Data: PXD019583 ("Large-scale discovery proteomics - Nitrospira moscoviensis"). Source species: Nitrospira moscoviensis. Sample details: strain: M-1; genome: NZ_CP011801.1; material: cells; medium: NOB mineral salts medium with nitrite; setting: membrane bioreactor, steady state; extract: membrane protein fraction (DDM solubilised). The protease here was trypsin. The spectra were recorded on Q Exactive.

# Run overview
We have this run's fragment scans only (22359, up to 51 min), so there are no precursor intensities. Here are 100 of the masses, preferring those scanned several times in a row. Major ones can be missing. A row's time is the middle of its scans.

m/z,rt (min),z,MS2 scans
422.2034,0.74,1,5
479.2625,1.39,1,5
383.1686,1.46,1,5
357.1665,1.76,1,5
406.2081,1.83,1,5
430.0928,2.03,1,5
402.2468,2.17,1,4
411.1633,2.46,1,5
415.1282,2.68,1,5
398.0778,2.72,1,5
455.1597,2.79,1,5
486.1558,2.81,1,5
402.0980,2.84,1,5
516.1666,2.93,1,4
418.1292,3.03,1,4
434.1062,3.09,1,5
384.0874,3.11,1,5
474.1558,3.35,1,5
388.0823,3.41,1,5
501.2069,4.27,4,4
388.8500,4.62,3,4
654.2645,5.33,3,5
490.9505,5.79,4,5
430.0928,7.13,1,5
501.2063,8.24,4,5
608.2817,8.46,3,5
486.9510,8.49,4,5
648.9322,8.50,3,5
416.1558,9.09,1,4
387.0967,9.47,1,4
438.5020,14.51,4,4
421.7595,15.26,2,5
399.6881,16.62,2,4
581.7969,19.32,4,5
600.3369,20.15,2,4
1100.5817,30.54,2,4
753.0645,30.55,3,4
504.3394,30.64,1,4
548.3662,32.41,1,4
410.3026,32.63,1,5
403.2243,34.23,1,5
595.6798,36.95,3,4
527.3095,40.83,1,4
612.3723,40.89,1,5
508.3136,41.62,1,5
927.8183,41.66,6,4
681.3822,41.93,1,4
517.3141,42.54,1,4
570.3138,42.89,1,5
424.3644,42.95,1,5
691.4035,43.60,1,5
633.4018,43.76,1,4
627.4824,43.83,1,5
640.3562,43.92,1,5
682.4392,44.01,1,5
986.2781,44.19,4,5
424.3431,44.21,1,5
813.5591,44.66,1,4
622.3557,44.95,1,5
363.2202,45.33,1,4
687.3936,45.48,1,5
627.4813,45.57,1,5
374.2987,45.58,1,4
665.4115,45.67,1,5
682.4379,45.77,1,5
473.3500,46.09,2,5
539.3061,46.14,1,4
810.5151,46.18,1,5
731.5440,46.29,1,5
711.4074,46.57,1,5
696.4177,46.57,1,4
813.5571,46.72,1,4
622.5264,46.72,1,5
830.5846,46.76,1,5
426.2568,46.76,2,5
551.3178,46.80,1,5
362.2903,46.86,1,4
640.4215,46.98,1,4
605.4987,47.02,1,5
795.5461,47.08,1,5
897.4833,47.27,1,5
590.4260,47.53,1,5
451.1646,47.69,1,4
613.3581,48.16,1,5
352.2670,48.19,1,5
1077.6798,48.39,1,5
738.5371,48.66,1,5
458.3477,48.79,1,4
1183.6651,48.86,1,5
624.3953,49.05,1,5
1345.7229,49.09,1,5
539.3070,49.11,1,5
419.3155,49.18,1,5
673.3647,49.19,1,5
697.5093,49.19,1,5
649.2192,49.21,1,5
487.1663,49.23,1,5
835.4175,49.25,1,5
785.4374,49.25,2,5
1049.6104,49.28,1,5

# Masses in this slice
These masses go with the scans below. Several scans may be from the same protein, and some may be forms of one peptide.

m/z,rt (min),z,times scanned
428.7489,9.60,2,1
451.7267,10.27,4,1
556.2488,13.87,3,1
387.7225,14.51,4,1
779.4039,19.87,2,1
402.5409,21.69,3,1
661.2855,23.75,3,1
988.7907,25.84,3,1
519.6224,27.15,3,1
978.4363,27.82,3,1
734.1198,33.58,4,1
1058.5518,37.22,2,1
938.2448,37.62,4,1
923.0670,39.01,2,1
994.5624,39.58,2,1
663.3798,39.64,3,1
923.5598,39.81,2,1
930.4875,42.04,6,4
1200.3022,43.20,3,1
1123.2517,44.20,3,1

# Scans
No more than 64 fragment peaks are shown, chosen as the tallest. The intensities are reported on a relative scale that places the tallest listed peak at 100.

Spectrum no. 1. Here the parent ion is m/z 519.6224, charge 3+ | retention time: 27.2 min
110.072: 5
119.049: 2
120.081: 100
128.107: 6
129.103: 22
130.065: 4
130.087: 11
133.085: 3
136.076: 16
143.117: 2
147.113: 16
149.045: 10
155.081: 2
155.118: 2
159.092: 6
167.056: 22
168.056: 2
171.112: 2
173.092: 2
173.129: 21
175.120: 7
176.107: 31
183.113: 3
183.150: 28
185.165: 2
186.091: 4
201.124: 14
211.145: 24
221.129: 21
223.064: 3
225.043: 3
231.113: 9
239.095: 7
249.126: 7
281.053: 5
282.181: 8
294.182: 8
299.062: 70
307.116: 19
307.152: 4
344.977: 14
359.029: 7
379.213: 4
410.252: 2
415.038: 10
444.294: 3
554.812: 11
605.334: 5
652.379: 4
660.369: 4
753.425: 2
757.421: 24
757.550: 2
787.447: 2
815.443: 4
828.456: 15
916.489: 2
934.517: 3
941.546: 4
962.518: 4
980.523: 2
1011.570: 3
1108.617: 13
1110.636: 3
Possible sequences:
1) FTVTPGVRLEYFK [almost certain, 99%]
From: Iron(III) dicitrate transport protein FecA (fecA, A0A0K2G9R9)
Interpreted peaks: {"120.081": "immonium F", "129.103": "y(1)-18", "221.129": "a(2)", "147.113": "y(1)", "136.076": "immonium Y", "1108.617": "y(9)", "130.087": "y(1)-17", "554.812": "y(9)^2+", "231.113": "b(2)-18", "294.182": "y(2)", "249.126": "b(2)", "605.334": "y(10)^2+", "652.379": "PGVRLE internal", "1011.570": "y(8)", "410.252": "PGVR internal"}

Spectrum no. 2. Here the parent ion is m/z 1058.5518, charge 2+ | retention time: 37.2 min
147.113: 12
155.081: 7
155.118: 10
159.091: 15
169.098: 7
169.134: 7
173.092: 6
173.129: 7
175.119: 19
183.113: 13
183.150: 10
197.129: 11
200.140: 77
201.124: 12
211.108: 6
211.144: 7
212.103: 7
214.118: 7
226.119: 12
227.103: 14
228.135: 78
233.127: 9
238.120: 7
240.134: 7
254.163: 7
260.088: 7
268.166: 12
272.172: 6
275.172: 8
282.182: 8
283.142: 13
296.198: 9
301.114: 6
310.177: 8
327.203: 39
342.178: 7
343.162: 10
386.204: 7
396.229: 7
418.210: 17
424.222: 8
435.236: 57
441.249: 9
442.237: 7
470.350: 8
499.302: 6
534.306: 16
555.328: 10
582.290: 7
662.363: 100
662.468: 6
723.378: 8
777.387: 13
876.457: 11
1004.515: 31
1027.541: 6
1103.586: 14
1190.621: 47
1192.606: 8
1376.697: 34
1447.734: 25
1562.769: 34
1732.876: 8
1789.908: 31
Possible sequences:
1) NLVGGIDAWSVQVDGAVPRY [almost certain, 99%]
From: Putative Thiosulfate sulfurtransferase GlpE (NITMOv2_4164, A0A0K2GI61)
Interpreted peaks: {"662.363": "y(6)", "228.135": "b(2)", "200.140": "a(2)", "435.236": "y(3)", "1190.621": "y(11)", "327.203": "b(3)", "1562.769": "y(14)", "1376.697": "y(12)", "1004.515": "y(9)", "1789.908": "y(17)", "1447.734": "y(13)", "418.210": "y(3)-17", "534.306": "y(4)", "159.091": "immonium W", "1103.586": "y(10)", "777.387": "y(7)", "268.166": "AVP internal", "197.129": "VP internal", "876.457": "y(8)", "343.162": "QVD internal", "441.249": "b(5)", "1732.876": "y(16)", "723.378": "b(8)-17", "310.177": "b(3)-17", "424.222": "b(5)-17", "254.163": "PR internal", "169.134": "VP-28 internal", "214.118": "VGG internal", "211.108": "b(2)-17"}

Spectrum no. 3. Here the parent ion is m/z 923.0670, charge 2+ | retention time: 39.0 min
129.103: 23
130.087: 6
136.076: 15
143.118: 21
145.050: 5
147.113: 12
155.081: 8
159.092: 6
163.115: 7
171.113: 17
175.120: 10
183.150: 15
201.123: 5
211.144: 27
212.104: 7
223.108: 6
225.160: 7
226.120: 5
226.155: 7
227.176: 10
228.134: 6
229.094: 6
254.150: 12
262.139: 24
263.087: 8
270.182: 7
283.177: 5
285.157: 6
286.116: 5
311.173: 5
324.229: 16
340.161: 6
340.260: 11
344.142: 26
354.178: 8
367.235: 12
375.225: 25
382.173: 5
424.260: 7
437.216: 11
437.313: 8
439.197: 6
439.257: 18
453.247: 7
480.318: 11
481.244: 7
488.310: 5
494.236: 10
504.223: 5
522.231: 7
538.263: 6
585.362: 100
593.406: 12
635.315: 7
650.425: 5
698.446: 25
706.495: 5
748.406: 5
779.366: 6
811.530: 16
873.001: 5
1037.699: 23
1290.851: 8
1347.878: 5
Possible sequences:
1) GLVGGNGPGVIILLPLIDK [almost certain, 99%]
From: Protein QmcA (NITMOv2_0375, A0A0K2G754)
Interpreted peaks: {"585.362": "y(5)", "211.144": "LP internal", "375.225": "y(3)", "698.446": "y(6)", "262.139": "y(2)", "1037.699": "y(9)", "129.103": "y(1)-18", "143.118": "a(2)", "439.257": "PLID internal", "171.113": "b(2)", "811.530": "y(7)", "324.229": "LLP internal", "183.150": "LP-28 internal", "254.150": "PGV internal", "367.235": "PGVI internal", "593.406": "PGVIIL internal", "147.113": "y(1)", "480.318": "PGVII internal", "340.260": "IIL internal", "227.176": "II internal", "155.081": "GP internal", "1290.851": "y(12)", "437.313": "ILLP internal", "212.104": "GPG internal", "270.182": "b(3)", "481.244": "b(6)-17", "635.315": "b(8)-17", "130.087": "y(1)-17", "538.263": "b(7)-17", "229.094": "GGN internal", "286.116": "GGNG internal", "311.173": "GPGV internal", "488.310": "y(4)"}

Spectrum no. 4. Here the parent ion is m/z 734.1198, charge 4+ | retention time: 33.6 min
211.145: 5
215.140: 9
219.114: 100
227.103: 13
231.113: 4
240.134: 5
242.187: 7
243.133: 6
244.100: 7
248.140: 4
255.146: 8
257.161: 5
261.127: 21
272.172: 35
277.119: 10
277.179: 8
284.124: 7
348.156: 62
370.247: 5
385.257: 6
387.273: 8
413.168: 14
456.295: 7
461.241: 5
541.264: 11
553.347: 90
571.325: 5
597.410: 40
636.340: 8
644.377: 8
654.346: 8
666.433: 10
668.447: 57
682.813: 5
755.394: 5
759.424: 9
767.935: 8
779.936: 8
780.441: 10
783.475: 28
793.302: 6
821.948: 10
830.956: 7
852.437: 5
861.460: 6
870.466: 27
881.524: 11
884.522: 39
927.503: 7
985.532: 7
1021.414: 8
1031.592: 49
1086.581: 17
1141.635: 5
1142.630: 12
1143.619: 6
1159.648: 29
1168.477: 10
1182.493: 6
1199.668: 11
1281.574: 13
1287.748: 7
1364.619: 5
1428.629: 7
Possible sequences: not identified

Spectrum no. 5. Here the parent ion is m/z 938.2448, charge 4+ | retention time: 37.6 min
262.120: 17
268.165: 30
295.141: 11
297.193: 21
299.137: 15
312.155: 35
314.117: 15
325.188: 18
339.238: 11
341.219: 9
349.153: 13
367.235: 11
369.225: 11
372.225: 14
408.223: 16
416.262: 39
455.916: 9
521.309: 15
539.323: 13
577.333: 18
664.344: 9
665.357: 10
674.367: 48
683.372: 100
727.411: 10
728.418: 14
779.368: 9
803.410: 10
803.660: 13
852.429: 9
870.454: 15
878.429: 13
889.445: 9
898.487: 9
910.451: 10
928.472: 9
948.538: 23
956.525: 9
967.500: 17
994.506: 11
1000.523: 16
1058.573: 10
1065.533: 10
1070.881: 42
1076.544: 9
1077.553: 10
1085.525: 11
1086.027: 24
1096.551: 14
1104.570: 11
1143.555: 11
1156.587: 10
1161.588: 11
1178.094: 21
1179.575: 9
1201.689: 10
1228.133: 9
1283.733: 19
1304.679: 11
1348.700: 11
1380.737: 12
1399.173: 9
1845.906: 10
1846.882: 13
Possible sequences:
1) LTAPGVPDVYQGTELWELSLVDPDNRRPVDVAAR selected as M+1 [about even, 60%]
2) another sequence or form [about even, 40%]
From: Malto-oligosyltrehalose synthase (NITMOv2_3876, A0A0K2GH20), if the peptide is right
Interpreted peaks: {"683.372": "y(12)^2+", "674.367": "y(12)-18^2+", "1070.881": "y(28)^3+", "416.262": "y(4)", "312.155": "VPD internal", "268.165": "b(3)-18", "577.333": "y(10)^2+", "325.188": "APGV internal", "521.309": "b(6)-18", "728.418": "y(7) isotope", "349.153": "YQG internal", "539.323": "b(6)", "1348.700": "y(12)-17", "1304.679": "y(23)^2+", "727.411": "y(7)", "455.916": "y(12)^3+"}

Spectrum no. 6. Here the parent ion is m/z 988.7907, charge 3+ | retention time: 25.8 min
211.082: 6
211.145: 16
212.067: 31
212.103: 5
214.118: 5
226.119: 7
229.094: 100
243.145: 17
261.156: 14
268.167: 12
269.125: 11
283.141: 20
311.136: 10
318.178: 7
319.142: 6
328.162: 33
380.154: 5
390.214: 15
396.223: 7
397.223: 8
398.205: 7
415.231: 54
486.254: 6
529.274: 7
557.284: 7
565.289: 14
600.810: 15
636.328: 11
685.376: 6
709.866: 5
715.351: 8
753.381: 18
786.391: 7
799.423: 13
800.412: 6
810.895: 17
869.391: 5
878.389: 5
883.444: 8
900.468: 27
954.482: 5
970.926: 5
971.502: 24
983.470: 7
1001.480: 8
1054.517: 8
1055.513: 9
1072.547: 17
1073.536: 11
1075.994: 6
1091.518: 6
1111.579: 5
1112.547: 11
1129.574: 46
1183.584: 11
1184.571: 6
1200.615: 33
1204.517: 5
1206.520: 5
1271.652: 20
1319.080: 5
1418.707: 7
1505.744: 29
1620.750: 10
Possible sequences: none found

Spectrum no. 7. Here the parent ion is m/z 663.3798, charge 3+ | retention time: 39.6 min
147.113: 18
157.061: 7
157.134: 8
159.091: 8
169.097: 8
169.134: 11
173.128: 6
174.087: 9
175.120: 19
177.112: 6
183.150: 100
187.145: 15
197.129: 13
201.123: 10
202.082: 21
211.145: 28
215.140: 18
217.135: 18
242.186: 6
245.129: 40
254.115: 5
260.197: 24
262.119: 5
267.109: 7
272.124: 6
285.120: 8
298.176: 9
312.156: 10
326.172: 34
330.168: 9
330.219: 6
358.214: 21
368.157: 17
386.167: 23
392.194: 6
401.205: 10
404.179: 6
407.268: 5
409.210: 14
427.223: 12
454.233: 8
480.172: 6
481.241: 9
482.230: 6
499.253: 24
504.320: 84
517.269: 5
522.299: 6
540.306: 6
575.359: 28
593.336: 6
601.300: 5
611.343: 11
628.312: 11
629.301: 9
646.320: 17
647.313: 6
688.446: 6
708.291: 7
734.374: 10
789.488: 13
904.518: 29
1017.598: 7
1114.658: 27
Possible sequences:
1) NSTTIFPIPIDTLAPFIK [almost certain, 99%]
From: Protein QmcA (NITMOv2_0375, A0A0K2G754)
Interpreted peaks: {"504.320": "y(4)", "326.172": "PID internal", "904.518": "y(8)", "575.359": "y(5)", "1114.658": "y(10)", "499.253": "b(5)-18", "260.197": "y(2)", "386.167": "b(4)-18", "202.082": "b(2)", "358.214": "IFP internal", "147.113": "y(1)", "646.320": "b(6)-18", "789.488": "y(7)", "427.223": "PIDT internal", "611.343": "PIDTLA internal", "401.205": "DTLA internal", "312.156": "IDT-18 internal", "330.168": "IDT internal", "174.087": "a(2)", "285.120": "b(3)-18", "1017.598": "y(9)", "540.306": "PIDTL internal", "688.446": "y(6)", "647.313": "b(6)-17", "404.179": "b(4)", "242.186": "y(2)-18", "407.268": "y(3)", "517.269": "b(5)"}

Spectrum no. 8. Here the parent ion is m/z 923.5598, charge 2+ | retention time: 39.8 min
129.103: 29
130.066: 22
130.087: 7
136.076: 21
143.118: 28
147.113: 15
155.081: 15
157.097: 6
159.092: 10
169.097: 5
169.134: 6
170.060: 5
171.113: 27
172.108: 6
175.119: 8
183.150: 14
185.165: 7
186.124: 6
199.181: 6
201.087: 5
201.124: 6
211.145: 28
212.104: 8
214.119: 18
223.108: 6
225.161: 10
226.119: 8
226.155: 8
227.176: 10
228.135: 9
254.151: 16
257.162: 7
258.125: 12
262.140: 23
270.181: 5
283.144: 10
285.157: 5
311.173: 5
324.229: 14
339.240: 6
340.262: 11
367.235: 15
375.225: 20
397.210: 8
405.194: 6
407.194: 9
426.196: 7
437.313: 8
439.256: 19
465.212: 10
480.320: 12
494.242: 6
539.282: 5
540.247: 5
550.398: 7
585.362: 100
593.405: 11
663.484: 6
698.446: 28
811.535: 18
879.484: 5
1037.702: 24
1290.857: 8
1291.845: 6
Compared with scan 3, this peptide measures about 0.99 Da heavier. Shared peaks include scan 3's b(3), y(1), y(2), y(3), y(5), y(6), y(7) and y(9).
Possible sequences:
1) GLVGGN(+0.98)GPGVIILLPLIDK [highly likely, 95%]
From: Protein QmcA (NITMOv2_0375, A0A0K2G754)
Interpreted peaks: {"585.362": "y(5)", "129.103": "y(1)-18", "143.118": "a(2)", "698.446": "y(6)", "171.113": "b(2)", "1037.702": "y(9)", "262.140": "y(2)", "375.225": "y(3)", "439.256": "PLID internal", "214.119": "VGG internal", "811.535": "y(7)", "254.151": "PGV internal", "147.113": "y(1)", "367.235": "PGVI internal", "324.229": "LLP internal", "480.320": "PGVII internal", "340.262": "IIL internal", "593.405": "PGVIIL internal", "212.104": "GPG internal", "437.313": "ILLP internal", "130.087": "y(1)-17", "270.181": "b(3)", "311.173": "GPGV internal"}

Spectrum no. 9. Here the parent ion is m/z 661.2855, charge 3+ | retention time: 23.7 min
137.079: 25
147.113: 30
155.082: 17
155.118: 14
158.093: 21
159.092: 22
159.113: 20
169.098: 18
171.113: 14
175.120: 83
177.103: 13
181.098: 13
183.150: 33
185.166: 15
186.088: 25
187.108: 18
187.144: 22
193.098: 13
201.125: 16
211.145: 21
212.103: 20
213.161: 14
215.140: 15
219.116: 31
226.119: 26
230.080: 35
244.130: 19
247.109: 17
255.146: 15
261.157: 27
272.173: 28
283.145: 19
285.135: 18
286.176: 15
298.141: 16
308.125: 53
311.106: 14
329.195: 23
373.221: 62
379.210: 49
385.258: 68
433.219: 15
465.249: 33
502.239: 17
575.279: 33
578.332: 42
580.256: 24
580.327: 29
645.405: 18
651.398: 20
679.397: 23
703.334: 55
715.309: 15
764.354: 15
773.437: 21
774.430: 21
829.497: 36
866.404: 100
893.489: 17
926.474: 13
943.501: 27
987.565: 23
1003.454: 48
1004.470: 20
Possible sequences:
1) SGYM(+15.99)VDYFHYQSDTPR [almost certain, 99%]
From: Iron(III) dicitrate transport protein FecA (fecA, A0A0K2G9R9)
Interpreted peaks: {"866.404": "y(7)", "175.120": "y(1)", "373.221": "y(3)", "703.334": "y(6)", "308.125": "b(3)", "1003.454": "y(8)", "575.279": "y(5)", "272.173": "y(2)", "158.093": "y(1)-17", "502.239": "y(8)^2+", "764.354": "y(12)^2+", "255.146": "y(2)-17"}

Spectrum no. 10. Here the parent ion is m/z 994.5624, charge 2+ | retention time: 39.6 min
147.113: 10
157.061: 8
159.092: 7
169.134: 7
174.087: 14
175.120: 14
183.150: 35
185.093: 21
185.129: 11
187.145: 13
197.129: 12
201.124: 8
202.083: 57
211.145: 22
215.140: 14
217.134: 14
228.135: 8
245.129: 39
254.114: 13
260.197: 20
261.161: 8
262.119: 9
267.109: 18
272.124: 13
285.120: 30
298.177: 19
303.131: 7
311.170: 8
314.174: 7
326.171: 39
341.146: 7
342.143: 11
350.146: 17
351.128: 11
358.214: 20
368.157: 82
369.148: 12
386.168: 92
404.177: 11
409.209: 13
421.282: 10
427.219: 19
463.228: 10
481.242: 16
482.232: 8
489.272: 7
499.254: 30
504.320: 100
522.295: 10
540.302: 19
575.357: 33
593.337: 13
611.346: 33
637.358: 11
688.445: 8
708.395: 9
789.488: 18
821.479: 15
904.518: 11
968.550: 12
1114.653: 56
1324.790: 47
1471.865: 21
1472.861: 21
The same neutral mass as scan 7, in a different charge state and at about the same time. The peaks in common include scan 7's y(1), y(2), y(4), y(5), y(6), y(7), y(8) and y(10).
Possible sequences:
1) NSTTIFPIPIDTLAPFIK [almost certain, 99%]
From: Protein QmcA (NITMOv2_0375, A0A0K2G754)
Interpreted peaks: {"504.320": "y(4)", "386.168": "b(4)-18", "202.083": "b(2)", "1114.653": "y(10)", "1324.790": "y(12)", "326.171": "PID internal", "245.129": "FP internal", "183.150": "PI-28 internal", "575.357": "y(5)", "611.346": "PIDTLA internal", "499.254": "b(5)-18", "285.120": "b(3)-18", "211.145": "PI internal", "1472.861": "y(13) isotope", "1471.865": "y(13)", "358.214": "IFP internal", "260.197": "y(2)", "427.219": "PIDT internal", "540.302": "PIDTL internal", "789.488": "y(7)", "215.140": "TI internal", "174.087": "a(2)", "217.134": "FP-28 internal", "187.145": "TI-28 internal", "197.129": "TI-18 internal", "185.129": "LA internal", "637.358": "PIPIDT internal", "404.177": "b(4)", "904.518": "y(8)", "147.113": "y(1)", "421.282": "PIPI internal", "261.161": "IF internal", "688.445": "y(6)", "303.131": "b(3)"}

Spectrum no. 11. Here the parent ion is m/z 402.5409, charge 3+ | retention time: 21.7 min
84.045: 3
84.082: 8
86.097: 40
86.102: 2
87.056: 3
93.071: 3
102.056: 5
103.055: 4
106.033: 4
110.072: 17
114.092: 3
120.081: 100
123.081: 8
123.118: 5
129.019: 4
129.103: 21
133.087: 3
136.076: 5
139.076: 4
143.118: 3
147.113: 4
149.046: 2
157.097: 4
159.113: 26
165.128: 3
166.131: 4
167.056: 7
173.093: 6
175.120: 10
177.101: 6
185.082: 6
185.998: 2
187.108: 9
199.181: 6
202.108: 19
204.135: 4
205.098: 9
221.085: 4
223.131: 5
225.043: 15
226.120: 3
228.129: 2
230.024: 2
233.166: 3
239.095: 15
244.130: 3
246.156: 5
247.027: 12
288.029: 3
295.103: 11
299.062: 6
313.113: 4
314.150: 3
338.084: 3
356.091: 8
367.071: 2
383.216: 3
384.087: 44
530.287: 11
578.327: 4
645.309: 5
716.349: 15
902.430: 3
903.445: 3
Possible sequences:
1) FGVSVADFHAR [almost certain, 99%]
From: Malto-oligosyltrehalose synthase (NITMOv2_3876, A0A0K2GH20)
Interpreted peaks: {"120.081": "immonium F", "110.072": "immonium H", "716.349": "y(6)", "530.287": "y(4)", "175.120": "y(1)", "205.098": "b(2)", "177.101": "a(2)", "645.309": "y(5)", "246.156": "y(2)", "383.216": "y(3)", "226.120": "GVS-18 internal", "244.130": "GVS internal", "314.150": "y(5)-18^2+"}

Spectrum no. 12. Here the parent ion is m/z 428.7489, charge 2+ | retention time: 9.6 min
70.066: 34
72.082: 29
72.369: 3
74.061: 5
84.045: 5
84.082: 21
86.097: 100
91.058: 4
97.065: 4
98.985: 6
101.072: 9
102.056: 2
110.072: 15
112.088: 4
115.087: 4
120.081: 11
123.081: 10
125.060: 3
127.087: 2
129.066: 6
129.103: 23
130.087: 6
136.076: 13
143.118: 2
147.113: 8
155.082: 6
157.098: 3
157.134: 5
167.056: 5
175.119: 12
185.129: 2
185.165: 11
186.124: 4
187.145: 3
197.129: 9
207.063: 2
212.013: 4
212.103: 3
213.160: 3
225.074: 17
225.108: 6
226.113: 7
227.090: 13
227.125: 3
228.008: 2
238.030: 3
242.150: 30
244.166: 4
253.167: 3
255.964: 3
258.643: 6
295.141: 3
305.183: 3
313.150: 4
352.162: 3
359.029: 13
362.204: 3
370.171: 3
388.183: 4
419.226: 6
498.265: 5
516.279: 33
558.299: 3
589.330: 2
Possible sequences:
1) GALVPGGTGK [almost certain, 99%]
From: Iron(III) dicitrate transport protein FecA (fecA, A0A0K2G9R9)
Interpreted peaks: {"86.097": "immonium L/I", "70.066": "immonium P", "516.279": "y(6)", "242.150": "b(3)", "72.082": "immonium V", "129.103": "y(1)-18", "84.082": "immonium K-17", "185.165": "LV-28 internal", "197.129": "VP internal", "101.072": "a(2)", "147.113": "y(1)", "258.643": "y(6)^2+", "155.082": "PG internal", "419.226": "y(5)", "130.087": "y(1)-17", "129.066": "b(2)", "498.265": "y(6)-18", "74.061": "immonium T", "157.134": "AL-28 internal", "313.150": "PGGT internal", "186.124": "y(2)-18", "362.204": "y(4)", "213.160": "LV internal", "305.183": "y(3)", "212.103": "PGG internal", "370.171": "PGGTG internal", "185.129": "AL internal", "127.087": "PG-28 internal"}

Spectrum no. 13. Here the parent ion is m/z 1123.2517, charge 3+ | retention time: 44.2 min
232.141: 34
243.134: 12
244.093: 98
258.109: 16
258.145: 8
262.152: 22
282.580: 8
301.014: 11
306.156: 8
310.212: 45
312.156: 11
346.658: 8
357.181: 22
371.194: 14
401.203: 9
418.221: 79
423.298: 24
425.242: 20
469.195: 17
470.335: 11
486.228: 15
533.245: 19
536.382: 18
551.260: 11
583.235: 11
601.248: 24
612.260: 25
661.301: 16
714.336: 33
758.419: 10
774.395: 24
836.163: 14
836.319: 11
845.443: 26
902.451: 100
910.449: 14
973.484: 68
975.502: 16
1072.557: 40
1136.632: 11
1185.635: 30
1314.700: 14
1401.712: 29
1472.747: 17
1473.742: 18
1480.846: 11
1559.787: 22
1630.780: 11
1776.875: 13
Possible sequences:
1) DQLEDLPVIILVNEGSASASEIVAGALQDWGR selected as M+2 [highly likely, 95%]
From: Carboxy-terminal-processing protease (ctpA, A0A0K2GG72)
Interpreted peaks: {"902.451": "y(8)", "244.093": "b(2)", "418.221": "y(3)", "973.484": "y(9)", "310.212": "LPV internal", "1072.557": "y(10)", "232.141": "y(2)", "714.336": "b(6)", "1185.635": "y(11)", "1401.712": "y(13)", "845.443": "y(7)", "423.298": "LPVI internal", "774.395": "y(6)", "601.248": "b(5)", "357.181": "b(3)", "1559.787": "y(15)", "425.242": "DLPV internal", "533.245": "y(4)", "536.382": "PVIIL internal", "1473.742": "y(14) isotope", "1472.747": "y(14)", "469.195": "b(4)-17", "661.301": "y(5)", "486.228": "b(4)", "371.194": "QLE internal", "910.449": "b(8)", "1314.700": "y(12)", "243.134": "LE internal", "1136.632": "b(10)", "583.235": "b(5)-18", "401.203": "ASEI internal"}

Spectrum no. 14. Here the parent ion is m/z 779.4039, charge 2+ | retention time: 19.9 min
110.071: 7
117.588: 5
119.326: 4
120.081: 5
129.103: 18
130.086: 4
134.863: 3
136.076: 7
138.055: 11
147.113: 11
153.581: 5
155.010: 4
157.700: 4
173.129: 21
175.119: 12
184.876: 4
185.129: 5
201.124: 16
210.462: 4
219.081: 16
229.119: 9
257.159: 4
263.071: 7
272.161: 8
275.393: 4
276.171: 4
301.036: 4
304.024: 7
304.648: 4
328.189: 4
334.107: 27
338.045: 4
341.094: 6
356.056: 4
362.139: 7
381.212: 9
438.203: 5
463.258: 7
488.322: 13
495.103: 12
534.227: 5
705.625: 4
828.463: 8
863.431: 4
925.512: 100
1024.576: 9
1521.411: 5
Possible sequences:
1) TVAM(+15.99)DVPPQDVITR [almost certain, 99%]
From: Protein QmcA (NITMOv2_0375, A0A0K2G754)
Interpreted peaks: {"925.512": "y(8)", "334.107": "AM(+15.99)D internal", "173.129": "a(2)", "201.124": "b(2)", "219.081": "AM(+15.99) internal", "488.322": "y(4)", "175.119": "y(1)", "1024.576": "y(9)", "272.161": "b(3)", "828.463": "y(7)", "362.139": "M(+15.99)DV internal", "263.071": "M(+15.99)D internal", "463.258": "y(8)^2+", "534.227": "b(5)", "328.189": "DVI internal", "276.171": "y(2)"}

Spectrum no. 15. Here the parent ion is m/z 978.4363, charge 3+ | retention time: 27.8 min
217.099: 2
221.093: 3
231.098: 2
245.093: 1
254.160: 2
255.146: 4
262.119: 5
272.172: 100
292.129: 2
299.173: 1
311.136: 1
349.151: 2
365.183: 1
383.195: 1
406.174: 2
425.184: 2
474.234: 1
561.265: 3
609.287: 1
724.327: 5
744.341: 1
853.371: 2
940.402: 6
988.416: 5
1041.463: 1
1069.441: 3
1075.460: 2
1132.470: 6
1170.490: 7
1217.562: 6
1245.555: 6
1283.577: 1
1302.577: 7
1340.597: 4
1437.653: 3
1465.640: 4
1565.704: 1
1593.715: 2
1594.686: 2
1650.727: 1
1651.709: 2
Possible sequences:
1) FNYYREDSGIGYQGLTESEYSSDPR [almost certain, 99%]
From: Iron(III) dicitrate transport protein FecA (fecA, A0A0K2G9R9)
Interpreted peaks: {"272.172": "y(2)", "1302.577": "b(11)", "1170.490": "y(10)", "1245.555": "b(10)", "940.402": "y(8)", "1217.562": "a(10)", "1132.470": "b(9)", "262.119": "b(2)", "724.327": "y(6)", "988.416": "b(7)", "1340.597": "y(12)", "1465.640": "b(12)", "255.146": "y(2)-17", "1069.441": "y(9)", "1437.653": "a(12)", "221.093": "GY internal", "561.265": "y(5)", "292.129": "YQ internal", "853.371": "y(7)", "349.151": "GYQ internal", "406.174": "GYQG internal", "254.160": "y(2)-18", "231.098": "TE internal", "425.184": "b(3)", "474.234": "y(4)", "1650.727": "b(14)", "744.341": "b(5)", "1283.577": "y(11)", "299.173": "QGL internal", "245.093": "b(2)-17"}

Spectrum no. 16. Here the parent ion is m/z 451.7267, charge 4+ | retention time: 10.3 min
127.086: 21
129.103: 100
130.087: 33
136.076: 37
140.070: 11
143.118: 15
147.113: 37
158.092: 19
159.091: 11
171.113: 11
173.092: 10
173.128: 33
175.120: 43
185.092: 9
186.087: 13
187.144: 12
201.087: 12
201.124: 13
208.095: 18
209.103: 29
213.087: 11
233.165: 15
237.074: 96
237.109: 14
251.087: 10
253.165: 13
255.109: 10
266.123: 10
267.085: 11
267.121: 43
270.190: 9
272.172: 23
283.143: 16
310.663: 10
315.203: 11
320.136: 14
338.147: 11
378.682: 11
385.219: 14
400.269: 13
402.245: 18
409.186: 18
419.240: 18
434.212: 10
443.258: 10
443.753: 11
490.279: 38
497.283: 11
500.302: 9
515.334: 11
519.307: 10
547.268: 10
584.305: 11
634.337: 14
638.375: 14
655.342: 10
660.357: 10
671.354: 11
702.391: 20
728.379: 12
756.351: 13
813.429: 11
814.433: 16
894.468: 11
Possible sequences:
1) HAEAAGMKNPHLDEGVK [almost certain, 99%]
From: Metal-binding protein SmbP (smbP, A0A0K2GGB0)
Interpreted peaks: {"129.103": "y(1)-18", "147.113": "y(1)", "130.087": "y(1)-17", "209.103": "b(2)", "409.186": "b(4)", "320.136": "b(3)-18", "634.337": "y(11)^2+", "894.468": "y(8)", "338.147": "b(3)", "660.357": "y(6)", "547.268": "y(5)"}

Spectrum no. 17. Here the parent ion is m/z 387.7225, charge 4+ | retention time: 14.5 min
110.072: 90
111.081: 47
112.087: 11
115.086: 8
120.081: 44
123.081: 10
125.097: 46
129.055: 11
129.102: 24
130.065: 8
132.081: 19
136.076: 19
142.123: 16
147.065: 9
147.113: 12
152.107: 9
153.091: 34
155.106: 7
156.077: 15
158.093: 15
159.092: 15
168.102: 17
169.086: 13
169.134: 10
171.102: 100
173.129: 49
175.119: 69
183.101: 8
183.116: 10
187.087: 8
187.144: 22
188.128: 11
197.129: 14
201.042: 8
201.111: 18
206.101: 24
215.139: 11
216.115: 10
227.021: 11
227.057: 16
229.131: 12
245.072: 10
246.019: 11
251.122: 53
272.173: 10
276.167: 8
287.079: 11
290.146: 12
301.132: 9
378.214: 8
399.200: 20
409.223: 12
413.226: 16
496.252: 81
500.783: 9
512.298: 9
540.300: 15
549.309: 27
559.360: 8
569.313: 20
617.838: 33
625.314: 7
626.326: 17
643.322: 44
Possible sequences:
1) LTVPSRVEGPVTRH [highly likely, 90%]
From: NADH-quinone oxidoreductase, membrane subunit M (nuoM, A0A0K2G6M5)
Interpreted peaks: {"110.072": "immonium H", "617.838": "y(11)^2+", "187.144": "a(2)", "569.313": "y(10)^2+", "413.226": "y(3)", "156.077": "y(1)", "197.129": "b(2)-18", "112.087": "immonium R-17", "215.139": "b(2)", "512.298": "y(4)"}

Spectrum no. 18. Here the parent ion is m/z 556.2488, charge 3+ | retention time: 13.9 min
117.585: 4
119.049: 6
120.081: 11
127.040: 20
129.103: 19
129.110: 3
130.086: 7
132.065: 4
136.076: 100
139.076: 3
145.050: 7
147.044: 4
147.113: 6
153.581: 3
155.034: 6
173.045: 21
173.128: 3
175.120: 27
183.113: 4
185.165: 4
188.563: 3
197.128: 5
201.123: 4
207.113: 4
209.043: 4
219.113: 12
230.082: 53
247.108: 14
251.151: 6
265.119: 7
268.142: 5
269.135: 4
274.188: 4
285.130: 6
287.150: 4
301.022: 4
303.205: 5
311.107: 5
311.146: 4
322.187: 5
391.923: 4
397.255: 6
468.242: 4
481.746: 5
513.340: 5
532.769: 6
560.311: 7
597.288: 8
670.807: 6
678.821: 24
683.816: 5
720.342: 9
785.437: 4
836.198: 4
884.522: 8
Possible sequences:
1) YM(+15.99)YEESNRQQFR [almost certain, 99%]
From: Iron(III) dicitrate transport protein FecA (fecA, A0A0K2G9R9)
Interpreted peaks: {"136.076": "immonium Y", "175.120": "y(1)", "678.821": "y(10)^2+", "247.108": "b(2)-64", "120.081": "immonium F", "597.288": "y(9)^2+", "532.769": "y(8)^2+", "311.107": "b(2)", "322.187": "y(2)", "468.242": "y(7)^2+"}

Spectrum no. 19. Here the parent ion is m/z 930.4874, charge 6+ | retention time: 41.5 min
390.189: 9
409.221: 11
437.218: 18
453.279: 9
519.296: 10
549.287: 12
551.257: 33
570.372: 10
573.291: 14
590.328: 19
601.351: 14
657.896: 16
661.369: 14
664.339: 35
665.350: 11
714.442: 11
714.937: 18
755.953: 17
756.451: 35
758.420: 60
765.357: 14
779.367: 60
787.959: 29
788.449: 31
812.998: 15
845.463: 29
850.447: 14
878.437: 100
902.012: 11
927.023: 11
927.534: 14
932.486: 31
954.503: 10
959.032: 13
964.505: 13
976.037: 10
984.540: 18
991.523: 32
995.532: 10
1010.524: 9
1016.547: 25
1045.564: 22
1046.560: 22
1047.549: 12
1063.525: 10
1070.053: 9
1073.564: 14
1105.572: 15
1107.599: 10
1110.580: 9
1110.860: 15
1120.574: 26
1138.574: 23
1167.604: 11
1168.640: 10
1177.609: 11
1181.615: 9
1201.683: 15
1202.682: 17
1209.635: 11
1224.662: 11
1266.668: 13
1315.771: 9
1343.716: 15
Possible sequences: not identified

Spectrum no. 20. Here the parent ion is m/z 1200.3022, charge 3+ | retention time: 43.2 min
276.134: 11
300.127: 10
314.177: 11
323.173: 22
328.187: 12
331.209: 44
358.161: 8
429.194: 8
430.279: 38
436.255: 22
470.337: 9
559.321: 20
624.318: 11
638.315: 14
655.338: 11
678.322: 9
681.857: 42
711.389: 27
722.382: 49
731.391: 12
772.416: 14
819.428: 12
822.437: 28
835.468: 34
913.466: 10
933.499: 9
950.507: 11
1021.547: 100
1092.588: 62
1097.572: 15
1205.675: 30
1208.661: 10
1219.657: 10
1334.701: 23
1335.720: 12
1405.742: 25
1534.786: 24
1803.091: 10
Possible sequences:
1) GFAPPQISDAIQLNNAVVDLEAELAWIYEVGVR selected as M+1 [highly likely, 85%]
2) another sequence or form [less likely, 15%]
From: Iron(III) dicitrate transport protein FecA (fecA, A0A0K2G9R9)
Interpreted peaks: {"1021.547": "y(8)", "1092.588": "y(9)", "722.382": "y(6)", "331.209": "y(3)", "430.279": "y(4)", "835.468": "y(7)", "1205.675": "y(10)", "711.389": "b(7)", "1405.742": "y(12)", "1534.786": "y(13)", "1334.701": "y(11)", "323.173": "PPQ internal", "436.255": "PPQI internal", "559.321": "y(5)", "1097.572": "b(11)", "638.315": "PPQISD internal", "328.187": "VDL internal", "314.177": "y(3)-17", "276.134": "b(3)", "358.161": "DLE internal"}

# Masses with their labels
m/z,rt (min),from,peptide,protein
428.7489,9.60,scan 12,GALVPGGTGK,fecA
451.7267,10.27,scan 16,HAEAAGMKNPHLDEGVK,smbP
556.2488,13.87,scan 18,YM(+15.99)YEESNRQQFR,fecA
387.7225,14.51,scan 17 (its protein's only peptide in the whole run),LTVPSRVEGPVTRH,nuoM (rests on one peptide)
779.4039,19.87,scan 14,TVAM(+15.99)DVPPQDVITR,Protein QmcA (A0A0K2G754)
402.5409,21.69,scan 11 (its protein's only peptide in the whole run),FGVSVADFHAR,Malto-oligosyltrehalose synthase (A0A0K2GH20) (rests on one peptide)
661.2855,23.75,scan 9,SGYM(+15.99)VDYFHYQSDTPR,fecA
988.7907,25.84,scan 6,unknown,-
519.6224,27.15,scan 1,FTVTPGVRLEYFK,fecA
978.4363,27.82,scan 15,FNYYREDSGIGYQGLTESEYSSDPR,fecA
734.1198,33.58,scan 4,unknown,-
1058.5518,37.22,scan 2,NLVGGIDAWSVQVDGAVPRY,Putative Thiosulfate sulfurtransferase GlpE (A0A0K2GI61)
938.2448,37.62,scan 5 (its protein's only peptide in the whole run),LTAPGVPDVYQGTELWELSLVDPDNRRPVDVAAR selected as M+1 (uncertain),"Malto-oligosyltrehalose synthase (A0A0K2GH20), if the peptide is right (rests on one peptide)"
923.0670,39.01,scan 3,GLVGGNGPGVIILLPLIDK,Protein QmcA (A0A0K2G754)
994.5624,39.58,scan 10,NSTTIFPIPIDTLAPFIK,Protein QmcA (A0A0K2G754)
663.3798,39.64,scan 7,NSTTIFPIPIDTLAPFIK,Protein QmcA (A0A0K2G754)
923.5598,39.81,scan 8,GLVGGN(+0.98)GPGVIILLPLIDK,Protein QmcA (A0A0K2G754)
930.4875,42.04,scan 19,unknown,-
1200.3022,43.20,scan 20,GFAPPQISDAIQLNNAVVDLEAELAWIYEVGVR selected as M+1,fecA
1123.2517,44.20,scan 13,DQLEDLPVIILVNEGSASASEIVAGALQDWGR selected as M+2,ctpA

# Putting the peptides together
- Scans 1, 9, 12, 15, 18 and 20: 6 peptides of Iron(III) dicitrate transport protein FecA (fecA, A0A0K2G9R9). These scans cover residues 72-81, 261-276, 305-329, 444-455, 499-511 and 559-591 of its 810 residues.
- Scans 3, 7, 8, 10 and 14: 3 peptides of Protein QmcA (NITMOv2_0375, A0A0K2G754). These scans cover residues 40-58, 66-79 and 232-249 of its 254 residues.